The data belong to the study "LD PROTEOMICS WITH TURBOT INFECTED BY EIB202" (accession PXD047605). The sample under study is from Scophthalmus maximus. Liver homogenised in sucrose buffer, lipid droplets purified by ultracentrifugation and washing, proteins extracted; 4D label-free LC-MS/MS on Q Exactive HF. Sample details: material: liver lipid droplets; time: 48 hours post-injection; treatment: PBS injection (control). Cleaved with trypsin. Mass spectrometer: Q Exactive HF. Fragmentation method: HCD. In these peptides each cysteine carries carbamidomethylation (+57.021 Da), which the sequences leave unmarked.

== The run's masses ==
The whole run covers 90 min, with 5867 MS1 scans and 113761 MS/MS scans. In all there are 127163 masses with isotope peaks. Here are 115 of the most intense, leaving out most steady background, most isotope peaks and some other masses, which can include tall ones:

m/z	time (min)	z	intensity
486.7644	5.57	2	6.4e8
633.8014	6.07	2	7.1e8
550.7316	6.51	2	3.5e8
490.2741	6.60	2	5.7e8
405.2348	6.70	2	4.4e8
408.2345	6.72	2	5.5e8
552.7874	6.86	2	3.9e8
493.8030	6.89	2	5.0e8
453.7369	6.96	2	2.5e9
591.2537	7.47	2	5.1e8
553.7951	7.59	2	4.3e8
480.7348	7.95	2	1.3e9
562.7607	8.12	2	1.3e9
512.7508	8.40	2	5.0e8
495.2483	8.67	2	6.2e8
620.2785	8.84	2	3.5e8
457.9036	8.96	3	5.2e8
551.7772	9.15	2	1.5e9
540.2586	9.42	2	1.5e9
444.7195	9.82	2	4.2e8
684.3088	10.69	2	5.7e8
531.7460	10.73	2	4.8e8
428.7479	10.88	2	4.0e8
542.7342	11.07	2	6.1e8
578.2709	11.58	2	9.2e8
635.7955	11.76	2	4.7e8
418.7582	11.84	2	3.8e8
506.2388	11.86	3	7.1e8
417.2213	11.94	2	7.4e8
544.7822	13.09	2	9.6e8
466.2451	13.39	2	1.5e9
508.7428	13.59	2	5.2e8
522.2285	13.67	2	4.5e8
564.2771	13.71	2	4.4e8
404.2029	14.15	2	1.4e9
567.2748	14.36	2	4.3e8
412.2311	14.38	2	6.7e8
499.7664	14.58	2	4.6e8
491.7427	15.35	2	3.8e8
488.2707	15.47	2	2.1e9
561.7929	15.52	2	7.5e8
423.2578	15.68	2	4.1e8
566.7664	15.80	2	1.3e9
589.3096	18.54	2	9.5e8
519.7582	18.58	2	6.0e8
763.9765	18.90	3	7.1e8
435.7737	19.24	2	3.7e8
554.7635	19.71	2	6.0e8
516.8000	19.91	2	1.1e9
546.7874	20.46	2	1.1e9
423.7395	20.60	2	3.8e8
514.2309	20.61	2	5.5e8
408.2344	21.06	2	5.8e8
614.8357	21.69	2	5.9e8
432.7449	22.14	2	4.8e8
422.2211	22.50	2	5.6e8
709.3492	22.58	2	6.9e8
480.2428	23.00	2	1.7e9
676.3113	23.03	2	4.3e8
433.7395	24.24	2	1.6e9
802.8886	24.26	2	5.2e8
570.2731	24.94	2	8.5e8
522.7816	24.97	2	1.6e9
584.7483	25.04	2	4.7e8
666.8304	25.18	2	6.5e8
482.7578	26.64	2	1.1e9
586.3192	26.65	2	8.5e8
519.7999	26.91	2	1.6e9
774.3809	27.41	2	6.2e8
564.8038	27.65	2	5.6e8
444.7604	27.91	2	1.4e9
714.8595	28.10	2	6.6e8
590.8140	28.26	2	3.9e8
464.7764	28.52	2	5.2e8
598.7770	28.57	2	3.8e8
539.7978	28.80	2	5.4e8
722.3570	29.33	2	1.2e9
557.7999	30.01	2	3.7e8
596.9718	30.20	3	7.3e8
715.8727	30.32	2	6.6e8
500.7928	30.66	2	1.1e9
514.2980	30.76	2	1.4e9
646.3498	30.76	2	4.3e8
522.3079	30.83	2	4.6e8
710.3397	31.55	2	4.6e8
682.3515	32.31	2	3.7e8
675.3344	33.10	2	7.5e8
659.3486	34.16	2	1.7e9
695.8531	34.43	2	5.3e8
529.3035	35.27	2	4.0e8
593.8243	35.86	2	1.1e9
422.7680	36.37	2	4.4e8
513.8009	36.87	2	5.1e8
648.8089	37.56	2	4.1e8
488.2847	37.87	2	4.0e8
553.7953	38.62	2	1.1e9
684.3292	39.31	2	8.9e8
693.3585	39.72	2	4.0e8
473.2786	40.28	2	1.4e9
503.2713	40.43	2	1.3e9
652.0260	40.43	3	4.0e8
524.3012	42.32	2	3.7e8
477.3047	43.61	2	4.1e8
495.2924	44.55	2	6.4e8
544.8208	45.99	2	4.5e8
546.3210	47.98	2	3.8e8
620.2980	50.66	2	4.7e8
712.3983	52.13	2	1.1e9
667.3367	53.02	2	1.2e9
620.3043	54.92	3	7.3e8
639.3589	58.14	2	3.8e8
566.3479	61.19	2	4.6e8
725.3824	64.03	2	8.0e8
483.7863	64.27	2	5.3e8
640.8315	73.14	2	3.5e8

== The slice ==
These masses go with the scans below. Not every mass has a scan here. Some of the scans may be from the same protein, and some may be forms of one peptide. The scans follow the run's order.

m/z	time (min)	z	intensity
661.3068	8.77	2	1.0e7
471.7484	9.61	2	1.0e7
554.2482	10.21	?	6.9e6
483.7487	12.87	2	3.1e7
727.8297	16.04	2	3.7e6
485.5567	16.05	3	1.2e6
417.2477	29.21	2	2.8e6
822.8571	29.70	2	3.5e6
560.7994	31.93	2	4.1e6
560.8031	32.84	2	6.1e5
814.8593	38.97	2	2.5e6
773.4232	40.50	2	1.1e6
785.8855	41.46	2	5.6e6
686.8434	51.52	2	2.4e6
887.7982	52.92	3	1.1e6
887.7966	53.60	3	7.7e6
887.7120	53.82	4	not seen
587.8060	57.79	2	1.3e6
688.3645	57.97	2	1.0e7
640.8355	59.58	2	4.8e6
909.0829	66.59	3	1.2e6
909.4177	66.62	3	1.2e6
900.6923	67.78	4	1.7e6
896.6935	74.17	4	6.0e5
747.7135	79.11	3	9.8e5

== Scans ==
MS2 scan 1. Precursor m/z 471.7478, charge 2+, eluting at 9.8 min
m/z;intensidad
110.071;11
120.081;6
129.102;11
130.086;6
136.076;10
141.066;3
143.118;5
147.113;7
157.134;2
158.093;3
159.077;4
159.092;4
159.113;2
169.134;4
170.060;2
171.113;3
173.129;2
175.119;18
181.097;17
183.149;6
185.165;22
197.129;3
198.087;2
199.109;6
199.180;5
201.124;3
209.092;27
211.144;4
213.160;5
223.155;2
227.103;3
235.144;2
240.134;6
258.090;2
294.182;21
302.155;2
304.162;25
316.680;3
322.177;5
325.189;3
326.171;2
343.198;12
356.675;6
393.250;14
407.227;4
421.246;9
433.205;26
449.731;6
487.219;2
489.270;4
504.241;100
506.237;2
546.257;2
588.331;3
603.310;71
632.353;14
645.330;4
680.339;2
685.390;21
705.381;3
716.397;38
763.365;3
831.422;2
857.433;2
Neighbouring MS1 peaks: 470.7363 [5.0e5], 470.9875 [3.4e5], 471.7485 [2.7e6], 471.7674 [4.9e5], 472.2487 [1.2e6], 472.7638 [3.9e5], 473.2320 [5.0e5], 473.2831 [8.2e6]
Ranked matches:
1. EPIVAEER [99%]
Labelled peaks:
| m/z | ion |
|---|---|
| 504.241 | y(4) |
| 603.310 | y(5) |
| 716.397 | y(6) |
| 209.092 | b(2)-H2O |
| 433.205 | y(3) |
| 304.162 | y(2) |
| 185.165 | internal IV-CO |
| 175.119 | y(1) |
| 421.246 | b(4)-H2O |
| 183.149 | internal PI-CO |
| 199.109 | a(2) |
| 143.118 | internal VA-CO |
| 213.160 | internal IV |
| 322.177 | b(3)-H2O |
| 211.144 | internal PI |
| 407.227 | y(7)++ |
| 158.093 | y(1)-NH3 |
| 227.103 | b(2) |
| 171.113 | internal VA |
| 487.219 | y(4)-NH3 |
| 302.155 | y(5)++ |

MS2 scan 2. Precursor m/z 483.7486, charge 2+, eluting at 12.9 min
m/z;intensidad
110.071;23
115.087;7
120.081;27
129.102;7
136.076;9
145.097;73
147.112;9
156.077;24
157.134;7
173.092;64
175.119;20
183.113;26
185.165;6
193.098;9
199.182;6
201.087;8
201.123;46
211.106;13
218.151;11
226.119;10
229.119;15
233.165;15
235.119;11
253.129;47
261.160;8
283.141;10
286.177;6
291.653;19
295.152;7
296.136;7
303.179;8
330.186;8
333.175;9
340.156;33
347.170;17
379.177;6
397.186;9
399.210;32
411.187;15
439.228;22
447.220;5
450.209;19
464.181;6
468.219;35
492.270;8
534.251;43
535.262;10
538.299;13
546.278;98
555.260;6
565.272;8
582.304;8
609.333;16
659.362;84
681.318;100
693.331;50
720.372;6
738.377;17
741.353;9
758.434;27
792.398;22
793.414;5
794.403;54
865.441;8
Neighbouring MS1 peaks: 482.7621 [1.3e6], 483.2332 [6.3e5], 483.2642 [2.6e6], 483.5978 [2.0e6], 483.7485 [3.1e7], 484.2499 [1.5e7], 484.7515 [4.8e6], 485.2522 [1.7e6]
Ranked matches:
1. TAIFSNDAK [99%]
Labelled peaks:
| m/z | ion |
|---|---|
| 681.318 | y(6) |
| 145.097 | a(2) |
| 173.092 | b(2) |
| 794.403 | y(7) |
| 201.123 | y(2)-NH3 |
| 534.251 | y(5) |
| 120.081 | immonium F |
| 218.151 | y(2) |
| 333.175 | y(3) |
| 147.112 | y(1) |
| 865.441 | y(8) |
| 129.102 | y(1)-H2O |
| 286.177 | b(3) |
| 464.181 | internal FSND |
| 447.220 | y(4) |
Probably co-isolated: ASHTAPQVLFSHR (3+), giving y(1) 175.119, b(3) 296.136, y(3) 399.210, b(5) 468.219, y(4) 546.278, b(6) 565.272, y(5) 659.362, b(7) 693.331, y(6) 758.434, b(8) 792.398

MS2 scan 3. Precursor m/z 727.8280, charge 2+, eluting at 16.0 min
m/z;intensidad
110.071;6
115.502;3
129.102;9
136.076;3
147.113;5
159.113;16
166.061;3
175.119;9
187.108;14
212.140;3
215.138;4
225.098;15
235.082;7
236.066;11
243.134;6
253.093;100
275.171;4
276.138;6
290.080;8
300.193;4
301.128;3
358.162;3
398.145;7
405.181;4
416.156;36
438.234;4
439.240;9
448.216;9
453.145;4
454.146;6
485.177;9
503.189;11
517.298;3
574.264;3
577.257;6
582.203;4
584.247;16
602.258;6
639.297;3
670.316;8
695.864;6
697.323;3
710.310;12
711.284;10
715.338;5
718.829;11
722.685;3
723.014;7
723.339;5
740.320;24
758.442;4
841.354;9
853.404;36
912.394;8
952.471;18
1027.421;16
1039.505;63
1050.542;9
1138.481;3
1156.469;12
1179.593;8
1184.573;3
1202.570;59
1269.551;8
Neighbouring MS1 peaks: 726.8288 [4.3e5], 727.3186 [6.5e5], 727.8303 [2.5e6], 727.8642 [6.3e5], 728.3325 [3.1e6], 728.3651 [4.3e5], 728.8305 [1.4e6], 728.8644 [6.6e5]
Ranked matches:
1. DHYSVIYESGER [99%]
Labelled peaks:
| m/z | ion |
|---|---|
| 253.093 | b(2) |
| 1039.505 | y(9) |
| 1202.570 | y(10) |
| 853.404 | y(7) |
| 416.156 | b(3) |
| 740.320 | y(6) |
| 952.471 | y(8) |
| 584.247 | b(5)-H2O |
| 159.113 | internal SV-CO |
| 225.098 | a(2) |
| 187.108 | internal SV |
| 718.829 | parent-H2O++ |
| 503.189 | b(4) |
| 485.177 | b(4)-H2O |
| 175.119 | y(1) |
| 448.216 | y(4) |
| 670.316 | y(11)++ |
| 235.082 | b(2)-H2O |
| 398.145 | b(3)-H2O |
| 110.071 | immonium H |
| 577.257 | y(5) |
| 602.258 | b(5) |
| 715.338 | b(6) |
| 300.193 | internal SVI |
| 301.128 | internal HY |
| 136.076 | immonium Y |
| 574.264 | a(5) |
Probably co-isolated: M(ox)KEYEAAVEQLK (2+), giving y(1) 147.113, b(2) 276.138, b(3) 405.181, y(4) 517.298, y(7) 758.442, y(9) 1050.542, y(10) 1179.593

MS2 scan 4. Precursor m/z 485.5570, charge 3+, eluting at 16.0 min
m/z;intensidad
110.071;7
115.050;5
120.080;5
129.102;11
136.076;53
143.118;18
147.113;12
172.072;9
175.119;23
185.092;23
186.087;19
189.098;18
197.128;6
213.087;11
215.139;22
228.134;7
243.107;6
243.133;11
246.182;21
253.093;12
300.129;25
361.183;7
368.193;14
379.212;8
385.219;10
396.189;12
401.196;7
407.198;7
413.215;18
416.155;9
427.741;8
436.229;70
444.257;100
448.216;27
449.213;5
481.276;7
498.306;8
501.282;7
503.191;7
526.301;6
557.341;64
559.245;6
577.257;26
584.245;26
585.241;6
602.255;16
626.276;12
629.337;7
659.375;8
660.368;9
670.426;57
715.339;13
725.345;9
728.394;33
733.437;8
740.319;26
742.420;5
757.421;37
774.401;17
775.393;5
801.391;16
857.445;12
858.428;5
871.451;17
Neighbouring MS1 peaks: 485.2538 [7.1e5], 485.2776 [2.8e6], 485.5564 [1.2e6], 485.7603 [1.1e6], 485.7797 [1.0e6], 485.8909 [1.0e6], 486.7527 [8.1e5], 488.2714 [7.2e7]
The same neutral mass as scan 3, at another charge and at about the same time. Shared peaks include scan 3's b(3), b(4), b(5), b(6), y(1), y(4), y(5) and y(6).
Ranked matches:
1. DHYSVIYESGER [99%]
Labelled peaks:
| m/z | ion |
|---|---|
| 136.076 | immonium Y |
| 448.216 | y(4) |
| 584.245 | b(5)-H2O |
| 577.257 | y(5) |
| 740.319 | y(6) |
| 175.119 | y(1) |
| 602.255 | b(5) |
| 715.339 | b(6) |
| 253.093 | b(2) |
| 416.155 | b(3) |
| 110.071 | immonium H |
| 503.191 | b(4) |
| 361.183 | y(3) |
| 559.245 | y(5)-H2O |
Probably co-isolated: GGGQIIPTAR (2+), giving b(2) 115.050, b(3) 172.072, b(4) 300.129, b(5) 413.215, y(4) 444.257, b(6) 526.301, y(5) 557.341, y(6) 670.426

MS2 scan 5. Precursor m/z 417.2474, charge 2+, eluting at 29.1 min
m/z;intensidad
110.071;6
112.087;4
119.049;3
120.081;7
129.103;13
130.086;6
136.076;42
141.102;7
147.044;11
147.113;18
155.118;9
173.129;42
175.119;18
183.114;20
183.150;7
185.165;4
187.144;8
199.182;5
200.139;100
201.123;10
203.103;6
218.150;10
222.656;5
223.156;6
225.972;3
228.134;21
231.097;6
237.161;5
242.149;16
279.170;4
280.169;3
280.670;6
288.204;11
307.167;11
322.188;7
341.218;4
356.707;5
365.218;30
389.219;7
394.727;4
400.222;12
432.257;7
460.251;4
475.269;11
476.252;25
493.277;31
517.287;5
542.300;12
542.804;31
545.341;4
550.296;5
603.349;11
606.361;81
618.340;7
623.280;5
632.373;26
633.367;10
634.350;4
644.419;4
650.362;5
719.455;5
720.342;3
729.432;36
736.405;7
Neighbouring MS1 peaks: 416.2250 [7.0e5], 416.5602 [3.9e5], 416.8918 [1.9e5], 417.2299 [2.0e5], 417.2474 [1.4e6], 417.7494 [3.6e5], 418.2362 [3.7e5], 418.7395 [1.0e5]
Ranked matches:
1. NLIQFAK [99%]
Labelled peaks:
| m/z | ion |
|---|---|
| 200.139 | a(2) |
| 606.361 | y(5) |
| 493.277 | y(4) |
| 365.218 | y(3) |
| 476.252 | y(4)-NH3 |
| 228.134 | b(2) |
| 147.113 | y(1) |
| 242.149 | internal IQ |
| 129.103 | y(1)-H2O |
| 475.269 | y(4)-H2O |
| 218.150 | y(2) |
| 201.123 | y(2)-NH3 |
| 120.081 | immonium F |
| 389.219 | internal IQF |
| 130.086 | y(1)-NH3 |
| 341.218 | b(3) |

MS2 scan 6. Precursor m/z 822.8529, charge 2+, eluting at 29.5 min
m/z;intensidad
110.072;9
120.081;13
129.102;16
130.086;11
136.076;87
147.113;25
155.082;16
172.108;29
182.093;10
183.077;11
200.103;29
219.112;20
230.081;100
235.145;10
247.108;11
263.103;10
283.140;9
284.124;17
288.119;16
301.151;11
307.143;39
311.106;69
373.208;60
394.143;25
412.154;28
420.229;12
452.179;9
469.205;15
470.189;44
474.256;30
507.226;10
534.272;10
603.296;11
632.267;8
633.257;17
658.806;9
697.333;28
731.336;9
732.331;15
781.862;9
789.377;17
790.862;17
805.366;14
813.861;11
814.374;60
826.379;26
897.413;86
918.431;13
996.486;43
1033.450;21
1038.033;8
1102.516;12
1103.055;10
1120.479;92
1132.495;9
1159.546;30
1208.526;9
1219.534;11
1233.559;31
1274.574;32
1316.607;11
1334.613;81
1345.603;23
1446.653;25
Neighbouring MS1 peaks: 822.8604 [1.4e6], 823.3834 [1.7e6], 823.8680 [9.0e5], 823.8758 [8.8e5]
Ranked matches:
1. YM(ox)TISDEWETPEK [90%]
Labelled peaks:
| m/z | ion |
|---|---|
| 1120.479 | y(9) |
| 136.076 | immonium Y |
| 1334.613 | y(11) |
| 311.106 | b(2) |
| 373.208 | y(3) |
| 1233.559 | y(10) |
| 474.256 | y(4) |
| 412.154 | b(3) |
| 394.143 | b(3)-H2O |
| 147.113 | y(1) |
| 1033.450 | y(8) |
| 790.862 | parent-CH4SO++ |
| 789.377 | y(6) |
| 129.102 | y(1)-H2O |
| 603.296 | y(5) |
| 247.108 | b(2)-CH4SO |
| 130.086 | y(1)-NH3 |
| 1316.607 | y(11)-H2O |
| 507.226 | b(4)-H2O |
| 658.806 | y(11)-H2O++ |
Probably co-isolated: QATADYVAEYNICK (2+), giving b(2) 200.103, b(3) 301.151, y(2) 307.143, y(3) 420.229, y(4) 534.272, y(5) 697.333, y(6) 826.379, y(7) 897.413, y(8) 996.486, y(9) 1159.546, y(10) 1274.574, y(11) 1345.603, y(12) 1446.653

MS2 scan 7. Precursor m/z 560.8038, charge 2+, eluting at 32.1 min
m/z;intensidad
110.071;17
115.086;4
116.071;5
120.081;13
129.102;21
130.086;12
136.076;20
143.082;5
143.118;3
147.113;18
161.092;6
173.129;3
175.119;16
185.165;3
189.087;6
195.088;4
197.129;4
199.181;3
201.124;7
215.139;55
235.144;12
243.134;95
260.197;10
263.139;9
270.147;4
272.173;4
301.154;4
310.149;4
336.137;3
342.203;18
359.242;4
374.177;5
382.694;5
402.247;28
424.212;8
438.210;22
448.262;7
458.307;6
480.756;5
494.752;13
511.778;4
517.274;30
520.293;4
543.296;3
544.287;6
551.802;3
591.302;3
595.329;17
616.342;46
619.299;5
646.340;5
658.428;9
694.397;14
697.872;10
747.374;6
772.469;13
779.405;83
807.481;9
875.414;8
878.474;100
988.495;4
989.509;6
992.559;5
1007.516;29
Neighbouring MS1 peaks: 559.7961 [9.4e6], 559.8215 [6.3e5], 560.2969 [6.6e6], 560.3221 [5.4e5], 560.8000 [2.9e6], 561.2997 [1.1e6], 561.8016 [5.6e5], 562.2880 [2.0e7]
Ranked matches:
1. IEVYVDGGIR [99%]
Labelled peaks:
| m/z | ion |
|---|---|
| 878.474 | y(8) |
| 243.134 | b(2) |
| 779.405 | y(7) |
| 215.139 | a(2) |
| 616.342 | y(6) |
| 517.274 | y(5) |
| 1007.516 | y(9) |
| 402.247 | y(4) |
| 136.076 | immonium Y |
| 342.203 | b(3) |
| 175.119 | y(1) |
| 235.144 | internal VY-CO |
| 263.139 | internal VY |
| 989.509 | y(9)-H2O |
| 551.802 | parent-H2O++ |
Probably co-isolated: STVHGHAGQLVFGMLK (3+), giving y(1) 147.113, b(2) 189.087, y(2) 260.197, y(4) 448.262, y(5) 595.329, b(6) 619.299, y(6) 694.397, y(7) 807.481, b(9) 875.414, b(10) 988.495, y(9) 992.559

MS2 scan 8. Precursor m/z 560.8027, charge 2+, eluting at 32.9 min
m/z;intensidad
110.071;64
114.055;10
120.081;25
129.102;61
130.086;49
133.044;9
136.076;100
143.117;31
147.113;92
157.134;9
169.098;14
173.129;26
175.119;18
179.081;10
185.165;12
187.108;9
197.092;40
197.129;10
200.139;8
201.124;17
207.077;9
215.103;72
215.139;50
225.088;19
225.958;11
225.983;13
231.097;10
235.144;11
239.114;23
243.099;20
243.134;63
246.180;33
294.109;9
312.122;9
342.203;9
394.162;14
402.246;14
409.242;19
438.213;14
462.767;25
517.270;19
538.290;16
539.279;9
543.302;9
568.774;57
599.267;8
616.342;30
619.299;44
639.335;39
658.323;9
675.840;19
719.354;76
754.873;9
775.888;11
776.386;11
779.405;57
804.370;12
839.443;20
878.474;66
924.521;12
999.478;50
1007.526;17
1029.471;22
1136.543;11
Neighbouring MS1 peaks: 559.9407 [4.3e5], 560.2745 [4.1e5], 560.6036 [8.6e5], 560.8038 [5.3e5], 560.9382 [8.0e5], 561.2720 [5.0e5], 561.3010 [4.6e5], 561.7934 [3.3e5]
Same precursor as scan 7. Recurring here: scan 7's b(3), y(1), y(4), y(5), y(6), y(7), y(8) and y(9).
Ranked matches:
1. IEVYVDGGIR [99%]
Labelled peaks:
| m/z | ion |
|---|---|
| 136.076 | immonium Y |
| 878.474 | y(8) |
| 243.134 | b(2) |
| 779.405 | y(7) |
| 215.139 | a(2) |
| 616.342 | y(6) |
| 517.270 | y(5) |
| 175.119 | y(1) |
| 1007.526 | y(9) |
| 402.246 | y(4) |
| 776.386 | b(7) |
| 342.203 | b(3) |

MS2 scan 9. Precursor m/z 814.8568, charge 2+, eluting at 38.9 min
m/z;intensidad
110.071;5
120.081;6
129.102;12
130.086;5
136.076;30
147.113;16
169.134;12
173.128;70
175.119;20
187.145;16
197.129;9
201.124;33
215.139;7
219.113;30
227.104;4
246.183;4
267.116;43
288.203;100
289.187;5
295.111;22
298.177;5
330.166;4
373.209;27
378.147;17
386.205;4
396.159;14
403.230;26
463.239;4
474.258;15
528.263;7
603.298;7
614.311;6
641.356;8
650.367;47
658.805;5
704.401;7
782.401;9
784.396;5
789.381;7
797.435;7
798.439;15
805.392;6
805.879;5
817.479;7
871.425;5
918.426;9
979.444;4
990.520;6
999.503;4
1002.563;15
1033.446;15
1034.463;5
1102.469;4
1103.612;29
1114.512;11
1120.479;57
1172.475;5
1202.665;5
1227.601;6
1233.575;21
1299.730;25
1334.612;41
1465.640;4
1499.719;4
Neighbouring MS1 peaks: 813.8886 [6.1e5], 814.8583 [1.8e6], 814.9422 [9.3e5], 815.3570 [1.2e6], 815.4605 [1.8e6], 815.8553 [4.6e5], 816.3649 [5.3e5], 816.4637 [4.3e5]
Relative to scan 6, this peptide measures about 15.99 Da lighter. Shared peaks include scan 6's y(3), y(4), y(5), y(6), y(8), y(9), y(10) and y(11). Shifted by that mass: scan 6's b(2) to 295.111, b(3) to 396.159.
Ranked matches:
1. YMTISDEWETPEK [90%]
Labelled peaks:
| m/z | ion |
|---|---|
| 1120.479 | y(9) |
| 267.116 | a(2) |
| 1334.612 | y(11) |
| 136.076 | immonium Y |
| 373.209 | y(3) |
| 295.111 | b(2) |
| 1233.575 | y(10) |
| 378.147 | b(3)-H2O |
| 147.113 | y(1) |
| 1033.446 | y(8) |
| 474.258 | y(4) |
| 396.159 | b(3) |
| 129.102 | y(1)-H2O |
| 918.426 | y(7) |
| 789.381 | y(6) |
| 603.298 | y(5) |
| 658.805 | y(11)-H2O++ |
| 130.086 | y(1)-NH3 |
| 1102.469 | y(9)-H2O |
| 1465.640 | y(12) |

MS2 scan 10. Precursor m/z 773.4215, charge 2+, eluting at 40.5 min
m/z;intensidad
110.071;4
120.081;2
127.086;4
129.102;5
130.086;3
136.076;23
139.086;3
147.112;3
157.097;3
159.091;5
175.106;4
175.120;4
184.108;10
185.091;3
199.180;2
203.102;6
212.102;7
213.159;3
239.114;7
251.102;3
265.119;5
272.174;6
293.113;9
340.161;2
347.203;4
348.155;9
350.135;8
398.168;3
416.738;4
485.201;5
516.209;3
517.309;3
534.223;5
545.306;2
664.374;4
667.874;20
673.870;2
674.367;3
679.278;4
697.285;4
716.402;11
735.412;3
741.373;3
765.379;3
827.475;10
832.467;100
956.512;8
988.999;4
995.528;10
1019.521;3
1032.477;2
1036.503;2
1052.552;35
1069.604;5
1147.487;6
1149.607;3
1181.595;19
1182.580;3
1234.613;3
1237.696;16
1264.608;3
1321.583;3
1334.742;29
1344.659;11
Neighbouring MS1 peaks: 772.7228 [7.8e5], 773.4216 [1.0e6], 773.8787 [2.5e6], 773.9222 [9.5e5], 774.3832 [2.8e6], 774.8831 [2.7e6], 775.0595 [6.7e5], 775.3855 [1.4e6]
Ranked matches: no peptide assigned

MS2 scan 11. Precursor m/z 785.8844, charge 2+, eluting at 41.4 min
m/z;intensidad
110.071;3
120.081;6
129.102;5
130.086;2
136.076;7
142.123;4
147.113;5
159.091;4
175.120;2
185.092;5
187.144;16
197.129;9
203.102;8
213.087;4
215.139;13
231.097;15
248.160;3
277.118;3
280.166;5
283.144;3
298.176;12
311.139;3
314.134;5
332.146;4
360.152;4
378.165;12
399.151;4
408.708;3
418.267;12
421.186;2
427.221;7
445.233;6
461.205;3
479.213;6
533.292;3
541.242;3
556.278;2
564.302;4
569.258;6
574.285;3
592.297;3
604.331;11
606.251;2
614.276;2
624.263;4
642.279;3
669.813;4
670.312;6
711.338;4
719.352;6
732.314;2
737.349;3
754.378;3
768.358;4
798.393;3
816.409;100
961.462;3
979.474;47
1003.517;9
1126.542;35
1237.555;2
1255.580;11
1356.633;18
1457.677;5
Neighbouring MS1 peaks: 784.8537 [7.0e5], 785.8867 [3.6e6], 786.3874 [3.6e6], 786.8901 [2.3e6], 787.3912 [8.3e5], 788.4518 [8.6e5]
Ranked matches:
1. ITTEFYPDADGLTK [99%]
Labelled peaks:
| m/z | ion |
|---|---|
| 816.409 | y(8) |
| 979.474 | y(9) |
| 1126.542 | y(10) |
| 1356.633 | y(12) |
| 187.144 | a(2) |
| 231.097 | internal TE |
| 215.139 | b(2) |
| 378.165 | internal TEF |
| 418.267 | y(4) |
| 298.176 | b(3)-H2O |
| 1255.580 | y(11) |
| 604.331 | y(6) |
| 197.129 | b(2)-H2O |
| 203.102 | internal TT |
| 136.076 | immonium Y |
| 427.221 | b(4)-H2O |
| 479.213 | internal TTEF |
| 670.312 | y(12)-NH3++ |
| 445.233 | b(4) |
| 719.352 | y(7) |
| 569.258 | internal PDADGL |
| 120.081 | immonium F |
| 147.113 | y(1) |
| 185.092 | internal PD-CO |
| 1457.677 | y(13) |
| 314.134 | internal TTE-H2O |
| 129.102 | y(1)-H2O |
| 332.146 | internal TTE |
| 399.151 | internal PDAD |
| 564.302 | a(5) |
| 213.087 | internal PD |
| 669.813 | y(12)-H2O++ |
| 277.118 | internal EF |
| 408.708 | y(8)++ |
| 283.144 | internal FY-CO |
| 574.285 | b(5)-H2O |
| 592.297 | b(5) |
| 961.462 | y(9)-H2O |
| 737.349 | b(6)-H2O |
| 798.393 | y(8)-H2O |
| 533.292 | y(5) |
| 248.160 | y(2) |
| 311.139 | internal FY |
| 130.086 | y(1)-NH3 |

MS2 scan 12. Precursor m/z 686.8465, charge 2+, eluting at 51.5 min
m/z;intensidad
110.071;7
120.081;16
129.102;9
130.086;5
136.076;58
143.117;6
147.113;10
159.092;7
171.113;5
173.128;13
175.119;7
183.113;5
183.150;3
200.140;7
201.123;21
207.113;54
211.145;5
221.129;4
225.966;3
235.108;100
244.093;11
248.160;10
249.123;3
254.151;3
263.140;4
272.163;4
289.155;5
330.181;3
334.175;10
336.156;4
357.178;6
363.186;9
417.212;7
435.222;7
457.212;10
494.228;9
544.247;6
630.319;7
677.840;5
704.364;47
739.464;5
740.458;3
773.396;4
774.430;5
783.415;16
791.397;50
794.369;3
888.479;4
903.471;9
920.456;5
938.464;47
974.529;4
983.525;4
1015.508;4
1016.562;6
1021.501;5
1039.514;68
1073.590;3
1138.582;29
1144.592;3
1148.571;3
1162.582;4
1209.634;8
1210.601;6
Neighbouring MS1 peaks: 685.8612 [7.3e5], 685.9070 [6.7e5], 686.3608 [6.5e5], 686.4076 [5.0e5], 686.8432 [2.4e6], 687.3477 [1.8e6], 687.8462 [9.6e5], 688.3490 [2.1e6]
Ranked matches:
1. YAVTFSPLMDTK [99%]
Labelled peaks:
| m/z | ion |
|---|---|
| 235.108 | b(2) |
| 1039.514 | y(9) |
| 136.076 | immonium Y |
| 207.113 | a(2) |
| 791.397 | y(7) |
| 938.464 | y(8) |
| 704.364 | y(6) |
| 1138.582 | y(10) |
| 201.123 | internal VT |
| 120.081 | immonium F |
| 173.128 | internal VT-CO |
| 457.212 | internal PLMD |
| 334.175 | b(3) |
| 248.160 | y(2) |
| 147.113 | y(1) |
| 363.186 | y(3) |
| 129.102 | y(1)-H2O |
| 494.228 | y(4) |
| 417.212 | b(4)-H2O |
| 435.222 | b(4) |
| 143.117 | internal AV-CO |
| 171.113 | internal AV |
| 183.113 | internal VT-H2O |
| 211.145 | internal PL |
| 1021.501 | y(9)-H2O |
| 130.086 | y(1)-NH3 |
| 920.456 | y(8)-H2O |
| 677.840 | parent-H2O++ |
| 221.129 | internal TF-CO |
| 336.156 | internal TFS |
| 272.163 | internal AVT |
| 254.151 | internal AVT-H2O |
| 249.123 | internal TF |
| 183.150 | internal PL-CO |
Probably co-isolated: DQLIESLQGELK (2+), giving b(2) 244.093, b(3) 357.178, y(7) 774.430, y(8) 903.471, y(9) 1016.562

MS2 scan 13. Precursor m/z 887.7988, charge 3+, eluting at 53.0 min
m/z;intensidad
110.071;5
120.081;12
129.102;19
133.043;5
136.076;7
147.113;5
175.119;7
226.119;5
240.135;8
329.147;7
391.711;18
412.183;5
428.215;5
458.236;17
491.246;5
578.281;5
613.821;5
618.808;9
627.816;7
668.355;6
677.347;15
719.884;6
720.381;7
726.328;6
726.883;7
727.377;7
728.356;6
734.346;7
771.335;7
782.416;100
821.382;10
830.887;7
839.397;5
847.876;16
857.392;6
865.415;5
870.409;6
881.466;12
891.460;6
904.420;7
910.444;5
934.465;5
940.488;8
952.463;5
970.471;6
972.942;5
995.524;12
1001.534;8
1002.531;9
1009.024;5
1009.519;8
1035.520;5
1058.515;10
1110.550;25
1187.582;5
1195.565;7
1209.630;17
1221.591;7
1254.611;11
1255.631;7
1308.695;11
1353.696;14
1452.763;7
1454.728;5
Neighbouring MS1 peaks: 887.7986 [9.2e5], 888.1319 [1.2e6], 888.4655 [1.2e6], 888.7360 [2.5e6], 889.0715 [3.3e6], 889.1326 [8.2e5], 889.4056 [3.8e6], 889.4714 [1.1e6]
Ranked matches:
1. EKPLEADGIDSVVVVDNVPQVGPER [90%]
Labelled peaks:
| m/z | ion |
|---|---|
| 782.416 | y(7) |
| 1110.550 | y(10) |
| 391.711 | y(7)++ |
| 458.236 | y(4) |
| 1209.630 | y(11) |
| 677.347 | b(13)++ |
| 1353.696 | b(13) |
| 995.524 | y(9) |
| 1308.695 | y(12) |
| 1254.611 | b(12) |
| 618.808 | b(12)-H2O++ |
| 940.488 | b(18)++ |
| 240.135 | b(2)-H2O |
| 627.816 | b(12)++ |
| 1452.763 | b(14) |
| 175.119 | y(1) |
| 329.147 | internal VDN |
| 726.883 | b(14)++ |
| 668.355 | b(6) |
| 578.281 | b(11)++ |
| 226.119 | internal PQ |
| 428.215 | internal VVDN |
Probably co-isolated: TACLPDAQLPDGTECTISGWGATDK (3+), giving y(1) 147.113, y(5) 491.246, y(7) 734.346, y(8) 821.382, y(9) 934.465, b(9) 970.471

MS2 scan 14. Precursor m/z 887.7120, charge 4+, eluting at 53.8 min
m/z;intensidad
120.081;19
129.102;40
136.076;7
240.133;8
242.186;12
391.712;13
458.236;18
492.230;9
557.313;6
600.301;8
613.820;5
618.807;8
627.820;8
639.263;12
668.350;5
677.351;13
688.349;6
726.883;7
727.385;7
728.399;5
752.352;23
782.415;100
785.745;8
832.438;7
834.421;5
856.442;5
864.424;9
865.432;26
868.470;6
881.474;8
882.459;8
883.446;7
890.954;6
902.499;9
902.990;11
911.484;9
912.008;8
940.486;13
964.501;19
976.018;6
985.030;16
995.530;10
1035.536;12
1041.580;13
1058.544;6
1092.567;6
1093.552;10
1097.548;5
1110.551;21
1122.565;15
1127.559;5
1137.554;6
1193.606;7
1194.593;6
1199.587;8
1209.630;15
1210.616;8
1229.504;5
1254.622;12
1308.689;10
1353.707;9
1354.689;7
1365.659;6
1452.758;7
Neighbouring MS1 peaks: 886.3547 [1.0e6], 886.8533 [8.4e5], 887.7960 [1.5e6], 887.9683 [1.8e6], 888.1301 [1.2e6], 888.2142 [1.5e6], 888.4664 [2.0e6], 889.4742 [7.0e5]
Relative to scan 13, the neutral mass is about 886.44 Da heavier. Shared peaks include that scan's y(4), y(7), y(7)++, y(9), y(10), y(11) and y(12).
Ranked matches:
1. M(ox)LEDILREKPLEADGIDSVVVVDNVPQVGPER [90%]
Labelled peaks:
| m/z | ion |
|---|---|
| 782.415 | y(7) |
| 1110.551 | y(10) |
| 458.236 | y(4) |
| 1209.630 | y(11) |
| 391.712 | y(7)++ |
| 902.990 | y(17)-NH3++ |
| 995.530 | y(9) |
| 1308.689 | y(12) |
| 911.484 | y(17)++ |
| 902.499 | y(17)-H2O++ |
| 881.474 | y(8) |
| 883.446 | parent-NH3++++ |
| 1193.606 | y(23)-H2O++ |
| 557.313 | y(5) |
| 1127.559 | b(9)-NH3 |
| 1097.548 | y(21)++ |

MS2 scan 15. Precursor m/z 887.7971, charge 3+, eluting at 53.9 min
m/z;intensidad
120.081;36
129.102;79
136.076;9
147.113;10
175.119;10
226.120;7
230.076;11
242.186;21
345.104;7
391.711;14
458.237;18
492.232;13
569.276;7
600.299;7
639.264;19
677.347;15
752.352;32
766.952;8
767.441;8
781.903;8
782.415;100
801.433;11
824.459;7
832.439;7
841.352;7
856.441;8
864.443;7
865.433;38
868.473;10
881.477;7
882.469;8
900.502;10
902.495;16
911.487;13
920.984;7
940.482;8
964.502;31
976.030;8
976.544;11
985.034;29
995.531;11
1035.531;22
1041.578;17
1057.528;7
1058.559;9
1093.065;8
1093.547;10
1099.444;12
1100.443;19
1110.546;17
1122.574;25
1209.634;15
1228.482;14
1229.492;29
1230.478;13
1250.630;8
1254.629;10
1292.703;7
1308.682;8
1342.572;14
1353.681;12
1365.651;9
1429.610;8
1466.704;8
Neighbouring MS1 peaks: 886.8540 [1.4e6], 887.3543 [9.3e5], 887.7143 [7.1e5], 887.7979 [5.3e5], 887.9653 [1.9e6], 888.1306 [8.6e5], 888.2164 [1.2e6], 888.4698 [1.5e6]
Same precursor as scan 13. Recurring here: scan 13's y(1), y(4), y(7), y(7)++, y(9), y(10), y(11) and y(12).
Ranked matches:
1. EKPLEADGIDSVVVVDNVPQVGPER [90%]
Labelled peaks:
| m/z | ion |
|---|---|
| 782.415 | y(7) |
| 1122.574 | b(22)-NH3++ |
| 458.237 | y(4) |
| 1110.546 | y(10) |
| 902.495 | y(17)-H2O++ |
| 677.347 | b(13)++ |
| 1209.634 | y(11) |
| 391.711 | y(7)++ |
| 911.487 | y(17)++ |
| 1353.681 | b(13) |
| 995.531 | y(9) |
| 175.119 | y(1) |
| 1254.629 | b(12) |
| 1093.547 | y(10)-NH3 |
| 940.482 | b(18)++ |
| 1308.682 | y(12) |
| 569.276 | b(11)-H2O++ |
| 864.443 | y(8)-NH3 |
| 881.477 | y(8) |

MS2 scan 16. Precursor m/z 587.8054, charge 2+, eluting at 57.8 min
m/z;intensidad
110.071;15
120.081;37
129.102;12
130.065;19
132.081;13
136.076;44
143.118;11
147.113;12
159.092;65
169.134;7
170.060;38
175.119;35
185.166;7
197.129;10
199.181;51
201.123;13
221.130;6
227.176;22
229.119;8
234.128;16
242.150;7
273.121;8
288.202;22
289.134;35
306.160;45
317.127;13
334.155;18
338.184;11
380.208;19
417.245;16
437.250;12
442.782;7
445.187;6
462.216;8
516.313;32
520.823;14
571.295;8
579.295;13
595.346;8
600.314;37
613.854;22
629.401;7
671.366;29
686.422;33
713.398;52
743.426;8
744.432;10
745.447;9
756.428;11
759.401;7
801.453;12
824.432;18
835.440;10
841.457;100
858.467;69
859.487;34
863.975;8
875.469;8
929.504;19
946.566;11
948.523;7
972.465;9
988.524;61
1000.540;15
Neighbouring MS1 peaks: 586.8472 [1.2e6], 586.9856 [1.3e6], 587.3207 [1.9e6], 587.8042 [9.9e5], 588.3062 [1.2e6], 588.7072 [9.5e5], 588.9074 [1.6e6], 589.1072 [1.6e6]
Ranked matches:
1. WFQLYVYR [99%]
Labelled peaks:
| m/z | ion |
|---|---|
| 841.457 | y(6) |
| 159.092 | immonium W |
| 988.524 | y(7) |
| 713.398 | y(5) |
| 306.160 | a(2) |
| 136.076 | immonium Y |
| 120.081 | immonium F |
| 600.314 | y(4) |
| 175.119 | y(1) |
| 824.432 | y(6)-NH3 |
| 334.155 | b(2) |
| 579.295 | parent-NH3++ |
| 437.250 | y(3) |
| 338.184 | y(2) |
| 462.216 | b(3) |
| 242.150 | internal QL |
| 445.187 | b(3)-NH3 |

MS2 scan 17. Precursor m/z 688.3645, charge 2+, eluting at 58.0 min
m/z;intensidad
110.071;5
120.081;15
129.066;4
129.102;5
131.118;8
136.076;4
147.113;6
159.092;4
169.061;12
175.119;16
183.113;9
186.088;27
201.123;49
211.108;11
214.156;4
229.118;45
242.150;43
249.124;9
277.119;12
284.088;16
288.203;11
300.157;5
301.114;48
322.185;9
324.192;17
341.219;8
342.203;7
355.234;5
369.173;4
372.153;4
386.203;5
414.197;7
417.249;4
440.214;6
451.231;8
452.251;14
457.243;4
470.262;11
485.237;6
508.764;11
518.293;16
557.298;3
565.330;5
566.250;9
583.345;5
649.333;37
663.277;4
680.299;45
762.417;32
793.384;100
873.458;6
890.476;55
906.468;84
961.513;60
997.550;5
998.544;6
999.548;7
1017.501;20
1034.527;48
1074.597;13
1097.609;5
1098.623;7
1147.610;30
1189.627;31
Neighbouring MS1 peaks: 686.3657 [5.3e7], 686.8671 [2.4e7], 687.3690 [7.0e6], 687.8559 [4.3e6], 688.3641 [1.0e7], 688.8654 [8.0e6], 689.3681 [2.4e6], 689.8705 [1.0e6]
Ranked matches:
1. EVLQILNDEFR [99%]
Labelled peaks:
| m/z | ion |
|---|---|
| 793.384 | y(6) |
| 906.468 | y(7) |
| 201.123 | a(2) |
| 1034.527 | y(8) |
| 229.118 | b(2) |
| 680.299 | y(5) |
| 242.150 | internal LQ |
| 1147.610 | y(9) |
| 1017.501 | y(8)-NH3 |
| 324.192 | b(3)-H2O |
| 175.119 | y(1) |
| 120.081 | immonium F |
| 452.251 | b(4)-H2O |
| 277.119 | internal EF |
| 508.764 | y(8)-H2O++ |
| 470.262 | b(4) |
| 211.108 | b(2)-H2O |
| 322.185 | y(2) |
| 249.124 | internal EF-CO |
| 341.219 | internal VLQ |
| 451.231 | y(3) |
| 342.203 | b(3) |
| 583.345 | b(5) |
| 355.234 | internal LQI |
| 565.330 | b(5)-H2O |
| 214.156 | internal LQ-CO |
| 663.277 | y(5)-NH3 |
Probably co-isolated: GQDLAQLMTEIR (2+), giving b(2) 186.088, y(2) 288.203, b(3) 301.114, b(4) 414.197, y(3) 417.249, b(5) 485.237, y(4) 518.293, y(5) 649.333, y(6) 762.417, y(7) 890.476, y(8) 961.513, y(9) 1074.597, y(10) 1189.627

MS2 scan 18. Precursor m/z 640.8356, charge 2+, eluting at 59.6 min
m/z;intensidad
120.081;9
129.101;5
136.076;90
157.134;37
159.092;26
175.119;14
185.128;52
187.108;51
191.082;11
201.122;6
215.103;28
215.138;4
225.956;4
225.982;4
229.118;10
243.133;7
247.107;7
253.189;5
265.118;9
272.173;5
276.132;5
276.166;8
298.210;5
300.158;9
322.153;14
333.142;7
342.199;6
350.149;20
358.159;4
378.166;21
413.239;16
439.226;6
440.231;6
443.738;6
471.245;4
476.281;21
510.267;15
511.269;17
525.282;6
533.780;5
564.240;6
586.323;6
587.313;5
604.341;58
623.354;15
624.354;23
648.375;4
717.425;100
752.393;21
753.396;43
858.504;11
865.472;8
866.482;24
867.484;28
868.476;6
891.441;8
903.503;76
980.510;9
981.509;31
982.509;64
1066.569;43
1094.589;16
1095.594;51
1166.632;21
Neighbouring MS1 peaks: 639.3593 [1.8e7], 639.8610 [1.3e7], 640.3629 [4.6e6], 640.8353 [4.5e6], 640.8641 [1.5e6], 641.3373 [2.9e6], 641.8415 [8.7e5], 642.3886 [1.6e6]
Ranked matches:
1. DVYWLQSITR [99%]
Labelled peaks:
| m/z | ion |
|---|---|
| 717.425 | y(6) |
| 136.076 | immonium Y |
| 903.503 | y(7) |
| 604.341 | y(5) |
| 187.108 | a(2) |
| 1066.569 | y(8) |
| 215.103 | b(2) |
| 159.092 | immonium W |
| 378.166 | b(3) |
| 476.281 | y(4) |
| 350.149 | internal YW |
| 175.119 | y(1) |
| 322.153 | internal YW-CO |
| 276.166 | y(2) |
| 564.240 | b(4) |
| 201.122 | internal SI |
| 586.323 | y(5)-H2O |
| 443.738 | y(7)-NH3++ |
| 587.313 | y(5)-NH3 |
| 215.138 | internal IT |
Probably co-isolated: LALDLEIATYR (2+), giving b(2) 185.128, b(3) 298.210, b(4) 413.239, y(4) 510.267, y(5) 623.354, y(6) 752.393, y(7) 865.472, y(8) 980.510

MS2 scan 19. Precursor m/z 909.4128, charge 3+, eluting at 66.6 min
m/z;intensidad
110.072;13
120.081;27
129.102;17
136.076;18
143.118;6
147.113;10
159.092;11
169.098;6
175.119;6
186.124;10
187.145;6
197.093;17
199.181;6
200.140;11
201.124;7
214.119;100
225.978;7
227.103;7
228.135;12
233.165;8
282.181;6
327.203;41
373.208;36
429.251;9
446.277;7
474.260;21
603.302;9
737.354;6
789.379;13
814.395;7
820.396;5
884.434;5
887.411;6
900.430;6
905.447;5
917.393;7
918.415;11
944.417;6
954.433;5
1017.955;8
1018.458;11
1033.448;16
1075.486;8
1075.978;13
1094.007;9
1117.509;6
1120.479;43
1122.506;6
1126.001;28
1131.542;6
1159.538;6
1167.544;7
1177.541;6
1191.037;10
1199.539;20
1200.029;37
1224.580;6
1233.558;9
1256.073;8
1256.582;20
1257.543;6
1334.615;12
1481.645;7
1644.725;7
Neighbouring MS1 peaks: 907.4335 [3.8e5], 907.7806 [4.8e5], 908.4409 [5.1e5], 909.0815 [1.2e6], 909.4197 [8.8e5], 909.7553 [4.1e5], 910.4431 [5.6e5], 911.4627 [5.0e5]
Ranked matches:
1. VNLFTDFDKYM(ox)TISDEWETPEK at M+2 [90%]
Labelled peaks:
| m/z | ion |
|---|---|
| 214.119 | b(2) |
| 1120.479 | y(9) |
| 327.203 | b(3) |
| 373.208 | y(3) |
| 1126.001 | b(18)++ |
| 120.081 | immonium F |
| 474.260 | y(4) |
| 1199.539 | y(19)++ |
| 1256.582 | y(20)++ isotope |
| 136.076 | immonium Y |
| 129.102 | y(1)-H2O |
| 197.093 | b(2)-NH3 |
| 1033.448 | y(8) |
| 789.379 | y(6) |
| 1334.615 | y(11) |
| 228.135 | internal NL |
| 200.140 | internal NL-CO |
| 1018.458 | y(16)++ isotope |
| 159.092 | immonium W |
| 918.415 | y(7) |
| 147.113 | y(1) |
| 186.124 | a(2) |
| 603.302 | y(5) |
| 1233.558 | y(10) |
| 1256.073 | y(20)++ |
| 1017.955 | y(16)++ |
| 1481.645 | y(12) |
| 1644.725 | y(13) |
| 201.124 | internal IS |
| 227.103 | internal PE |
| 944.417 | y(15)++ |
| 820.396 | b(7)-NH3 |

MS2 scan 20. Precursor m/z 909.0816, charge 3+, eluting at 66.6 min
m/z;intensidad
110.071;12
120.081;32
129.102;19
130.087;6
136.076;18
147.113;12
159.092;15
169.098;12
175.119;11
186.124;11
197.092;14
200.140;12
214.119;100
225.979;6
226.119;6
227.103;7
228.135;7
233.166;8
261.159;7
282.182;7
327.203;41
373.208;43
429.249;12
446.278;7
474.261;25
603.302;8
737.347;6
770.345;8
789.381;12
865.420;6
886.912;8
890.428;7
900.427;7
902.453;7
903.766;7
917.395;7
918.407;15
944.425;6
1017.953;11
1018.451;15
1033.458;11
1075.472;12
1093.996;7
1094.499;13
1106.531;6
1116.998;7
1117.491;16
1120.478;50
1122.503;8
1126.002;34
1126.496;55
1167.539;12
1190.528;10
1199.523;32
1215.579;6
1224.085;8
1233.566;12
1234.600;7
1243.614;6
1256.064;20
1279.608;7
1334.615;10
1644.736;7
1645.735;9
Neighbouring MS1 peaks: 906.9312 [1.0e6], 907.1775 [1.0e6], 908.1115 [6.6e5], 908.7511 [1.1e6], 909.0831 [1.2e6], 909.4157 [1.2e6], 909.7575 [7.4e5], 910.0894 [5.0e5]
Ranked matches:
1. VNLFTDFDKYM(ox)TISDEWETPEK at M+1 [99%]
Labelled peaks:
| m/z | ion |
|---|---|
| 214.119 | b(2) |
| 1126.496 | b(18)++ isotope |
| 1120.478 | y(9) |
| 373.208 | y(3) |
| 327.203 | b(3) |
| 1126.002 | b(18)++ |
| 1199.523 | y(19)++ |
| 120.081 | immonium F |
| 474.261 | y(4) |
| 1256.064 | y(20)++ |
| 129.102 | y(1)-H2O |
| 136.076 | immonium Y |
| 1117.491 | b(18)-NH3++ |
| 159.092 | immonium W |
| 1018.451 | y(16)++ isotope |
| 918.407 | y(7) |
| 197.092 | b(2)-NH3 |
| 200.140 | internal NL-CO |
| 1233.566 | y(10) |
| 147.113 | y(1) |
| 1167.539 | b(19)-H2O++ |
| 1075.472 | y(17)++ |
| 789.381 | y(6) |
| 186.124 | a(2) |
| 1017.953 | y(16)++ |
| 1033.458 | y(8) |
| 1190.528 | y(19)-H2O++ |
| 1334.615 | y(11) |
| 1645.735 | y(13) isotope |
| 886.912 | y(14)++ |
| 603.302 | y(5) |
| 233.166 | internal LF-CO |
| 227.103 | internal PE |
| 228.135 | internal NL |
| 1116.998 | b(18)-H2O++ |
| 900.427 | y(7)-H2O |
| 261.159 | internal LF |
| 1644.736 | y(13) |
| 944.425 | y(15)++ |
| 737.347 | b(12)-H2O++ |
| 1243.614 | b(10) |
| 130.087 | y(1)-NH3 |

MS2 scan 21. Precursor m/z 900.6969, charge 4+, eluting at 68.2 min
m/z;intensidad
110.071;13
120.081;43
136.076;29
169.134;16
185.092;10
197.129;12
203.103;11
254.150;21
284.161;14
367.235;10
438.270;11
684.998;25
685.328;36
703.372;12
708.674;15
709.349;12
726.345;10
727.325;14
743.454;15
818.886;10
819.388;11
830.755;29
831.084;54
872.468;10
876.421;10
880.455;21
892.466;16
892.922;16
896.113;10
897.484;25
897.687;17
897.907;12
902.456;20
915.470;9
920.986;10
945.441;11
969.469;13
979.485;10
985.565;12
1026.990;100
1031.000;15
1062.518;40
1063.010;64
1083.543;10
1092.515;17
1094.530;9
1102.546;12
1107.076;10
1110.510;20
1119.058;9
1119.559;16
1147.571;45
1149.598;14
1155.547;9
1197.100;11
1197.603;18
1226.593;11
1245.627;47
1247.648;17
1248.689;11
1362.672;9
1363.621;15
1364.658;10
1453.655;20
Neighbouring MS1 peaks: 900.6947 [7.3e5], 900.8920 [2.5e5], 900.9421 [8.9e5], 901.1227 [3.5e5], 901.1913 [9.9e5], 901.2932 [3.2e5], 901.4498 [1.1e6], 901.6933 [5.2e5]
Ranked matches:
1. TTVQGM(ox)EISFPVGIAPTAFHCLAWHEGEVATAR [90%]
Labelled peaks:
| m/z | ion |
|---|---|
| 1026.990 | y(18)++ |
| 831.084 | y(23)+++ isotope |
| 1245.627 | y(23)++ |
| 1147.571 | y(21)++ |
| 120.081 | immonium F |
| 1062.518 | y(19)++ |
| 685.328 | y(18)+++ isotope |
| 830.755 | y(23)+++ |
| 684.998 | y(18)+++ |
| 254.150 | internal PVG |
| 1110.510 | b(10) |
| 1197.603 | y(22)++ isotope |
| 1092.515 | b(10)-H2O |
| 169.134 | internal PV-CO |
| 1119.559 | y(20)++ isotope |
| 708.674 | y(19)+++ |
| 284.161 | b(3)-H2O |
| 969.469 | y(9) |
| 110.071 | immonium H |
| 197.129 | internal PV |
| 703.372 | y(7) |
| 945.441 | b(9)-H2O |
| 438.270 | internal PVGIA |
| 1197.100 | y(22)++ |
| 203.103 | b(2) |
| 819.388 | y(14)++ isotope |
| 1226.593 | y(11) |
| 876.421 | b(8) |
| 185.092 | b(2)-H2O |
| 367.235 | internal PVGI |
| 818.886 | y(14)++ |
| 1119.058 | y(20)++ |
| 1362.672 | y(25)++ |
| 1155.547 | y(10) |

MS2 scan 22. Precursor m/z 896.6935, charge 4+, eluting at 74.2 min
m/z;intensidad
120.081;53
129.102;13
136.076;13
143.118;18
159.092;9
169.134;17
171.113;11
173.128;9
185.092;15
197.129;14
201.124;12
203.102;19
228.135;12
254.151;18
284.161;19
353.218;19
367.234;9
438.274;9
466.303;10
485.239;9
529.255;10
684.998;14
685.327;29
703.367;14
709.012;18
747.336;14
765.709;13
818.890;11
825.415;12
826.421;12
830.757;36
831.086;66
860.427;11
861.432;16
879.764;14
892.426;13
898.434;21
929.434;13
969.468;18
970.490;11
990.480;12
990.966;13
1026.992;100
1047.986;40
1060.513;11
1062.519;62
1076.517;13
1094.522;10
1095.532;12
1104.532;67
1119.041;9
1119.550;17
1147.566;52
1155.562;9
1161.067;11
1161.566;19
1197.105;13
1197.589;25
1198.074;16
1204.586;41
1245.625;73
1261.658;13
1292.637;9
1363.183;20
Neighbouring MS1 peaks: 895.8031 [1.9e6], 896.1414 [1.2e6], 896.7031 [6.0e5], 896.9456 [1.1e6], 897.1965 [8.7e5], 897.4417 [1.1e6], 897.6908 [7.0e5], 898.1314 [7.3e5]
Against scan 21, the neutral mass is about 16.01 Da lighter. The peaks in common include scan 21's y(18)++, y(18)+++, y(19)++, y(20)++, y(21)++, y(22)++, y(23)++ and y(23)+++. Shifted by that mass: scan 21's b(8) to 860.427.
Ranked matches:
1. TTVQGMEISFPVGIAPTAFHCLAWHEGEVATAR [99%]
Labelled peaks:
| m/z | ion |
|---|---|
| 1026.992 | y(18)++ |
| 1245.625 | y(23)++ |
| 831.086 | y(23)+++ isotope |
| 1062.519 | y(19)++ |
| 120.081 | immonium F |
| 1147.566 | y(21)++ |
| 830.757 | y(23)+++ |
| 685.327 | y(18)+++ isotope |
| 203.102 | b(2) |
| 284.161 | b(3)-H2O |
| 1161.566 | y(32)+++ |
| 969.468 | y(9) |
| 143.118 | internal GI-CO |
| 254.151 | internal PVG |
| 169.134 | internal PV-CO |
| 1119.550 | y(20)++ isotope |
| 185.092 | b(2)-H2O |
| 197.129 | internal PV |
| 879.764 | y(24)+++ |
| 747.336 | b(7) |
| 684.998 | y(18)+++ |
| 703.367 | y(7) |
| 892.426 | y(15)++ |
| 1076.517 | b(10)-H2O |
| 929.434 | b(9)-H2O |
| 1197.105 | y(22)++ |
| 228.135 | internal VQ |
| 201.124 | internal TV |
| 1095.532 | b(10) isotope |
| 860.427 | b(8) |
| 818.890 | y(14)++ |
| 171.113 | internal GI |
| 1094.522 | b(10) |
| 173.128 | internal TV-CO |
| 485.239 | y(9)++ |
| 1119.041 | y(20)++ |
| 438.274 | internal PVGIA |
| 367.234 | internal PVGI |
| 1155.562 | y(10) |
| 159.092 | immonium W |

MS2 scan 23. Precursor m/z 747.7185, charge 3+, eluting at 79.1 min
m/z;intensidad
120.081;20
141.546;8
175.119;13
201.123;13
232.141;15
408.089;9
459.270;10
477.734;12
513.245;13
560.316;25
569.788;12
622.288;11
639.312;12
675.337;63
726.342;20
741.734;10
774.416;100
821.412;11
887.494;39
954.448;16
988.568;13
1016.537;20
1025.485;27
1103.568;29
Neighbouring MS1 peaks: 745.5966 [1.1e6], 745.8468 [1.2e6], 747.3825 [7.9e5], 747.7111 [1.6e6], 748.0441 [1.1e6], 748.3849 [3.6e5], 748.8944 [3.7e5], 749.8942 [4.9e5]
Ranked matches:
1. QLDGGPASIDALSEIVDTVQGR [99%]
Labelled peaks:
| m/z | ion |
|---|---|
| 774.416 | y(7) |
| 675.337 | y(6) |
| 887.494 | y(8) |
| 1103.568 | y(10) |
| 1025.485 | b(11) |
| 560.316 | y(5) |
| 726.342 | b(8) |
| 1016.537 | y(9) |
| 954.448 | b(10) |
| 232.141 | y(2) |
| 201.123 | internal SI |
| 175.119 | y(1) |
| 639.312 | b(7) |
| 821.412 | b(9)-H2O |
| 622.288 | b(7)-NH3 |
| 459.270 | y(4) |

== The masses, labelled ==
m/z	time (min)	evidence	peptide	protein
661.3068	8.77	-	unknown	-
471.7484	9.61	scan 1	EPIVAEER	EIF3B
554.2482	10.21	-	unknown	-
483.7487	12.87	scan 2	TAIFSNDAK	EIF3B
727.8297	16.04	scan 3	DHYSVIYESGER	EIF3B
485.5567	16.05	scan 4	DHYSVIYESGER	EIF3B
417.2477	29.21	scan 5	NLIQFAK	(S)-2-hydroxy-acid oxidase (A0A6A4S865)
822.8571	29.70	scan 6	YM(ox)TISDEWETPEK	EIF3B
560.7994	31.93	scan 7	IEVYVDGGIR	(S)-2-hydroxy-acid oxidase (A0A6A4S865)
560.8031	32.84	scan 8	IEVYVDGGIR	(S)-2-hydroxy-acid oxidase (A0A6A4S865)
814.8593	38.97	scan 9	YMTISDEWETPEK	EIF3B
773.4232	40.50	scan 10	unknown	-
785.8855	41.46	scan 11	ITTEFYPDADGLTK	EIF3B
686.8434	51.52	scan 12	YAVTFSPLMDTK	EIF3B
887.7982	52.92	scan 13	EKPLEADGIDSVVVVDNVPQVGPER	EIF3B
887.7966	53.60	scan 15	EKPLEADGIDSVVVVDNVPQVGPER	EIF3B
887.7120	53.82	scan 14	M(ox)LEDILREKPLEADGIDSVVVVDNVPQVGPER	EIF3B
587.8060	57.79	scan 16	WFQLYVYR	(S)-2-hydroxy-acid oxidase (A0A6A4S865)
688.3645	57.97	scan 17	EVLQILNDEFR	(S)-2-hydroxy-acid oxidase (A0A6A4S865)
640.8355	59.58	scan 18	DVYWLQSITR	(S)-2-hydroxy-acid oxidase (A0A6A4S865)
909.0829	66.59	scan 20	VNLFTDFDKYM(ox)TISDEWETPEK at M+1	EIF3B
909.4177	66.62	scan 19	VNLFTDFDKYM(ox)TISDEWETPEK at M+2	EIF3B
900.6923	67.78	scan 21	TTVQGM(ox)EISFPVGIAPTAFHCLAWHEGEVATAR	(S)-2-hydroxy-acid oxidase (A0A6A4S865)
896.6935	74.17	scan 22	TTVQGMEISFPVGIAPTAFHCLAWHEGEVATAR	(S)-2-hydroxy-acid oxidase (A0A6A4S865)
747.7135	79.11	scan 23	QLDGGPASIDALSEIVDTVQGR	(S)-2-hydroxy-acid oxidase (A0A6A4S865)

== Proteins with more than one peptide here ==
- Scans 1, 2, 3, 4, 6, 9, 11, 12, 13, 14, 15, 19 and 20: 9 peptides of Eukaryotic translation initiation factor 3 subunit B (EIF3B, A0A8D3CIM3). These scans cover residues 94-125, 143-156, 185-206, 226-254 and 309-320 of its 733 residues.
- Scans 5, 7, 8, 16, 17, 18, 21, 22 and 23: 7 peptides of (S)-2-hydroxy-acid oxidase (F2P81_021551, A0A6A4S865). These scans cover residues 152-184, 216-223, 302-311, 345-376, 412-422 and 439-445 of its 446 residues.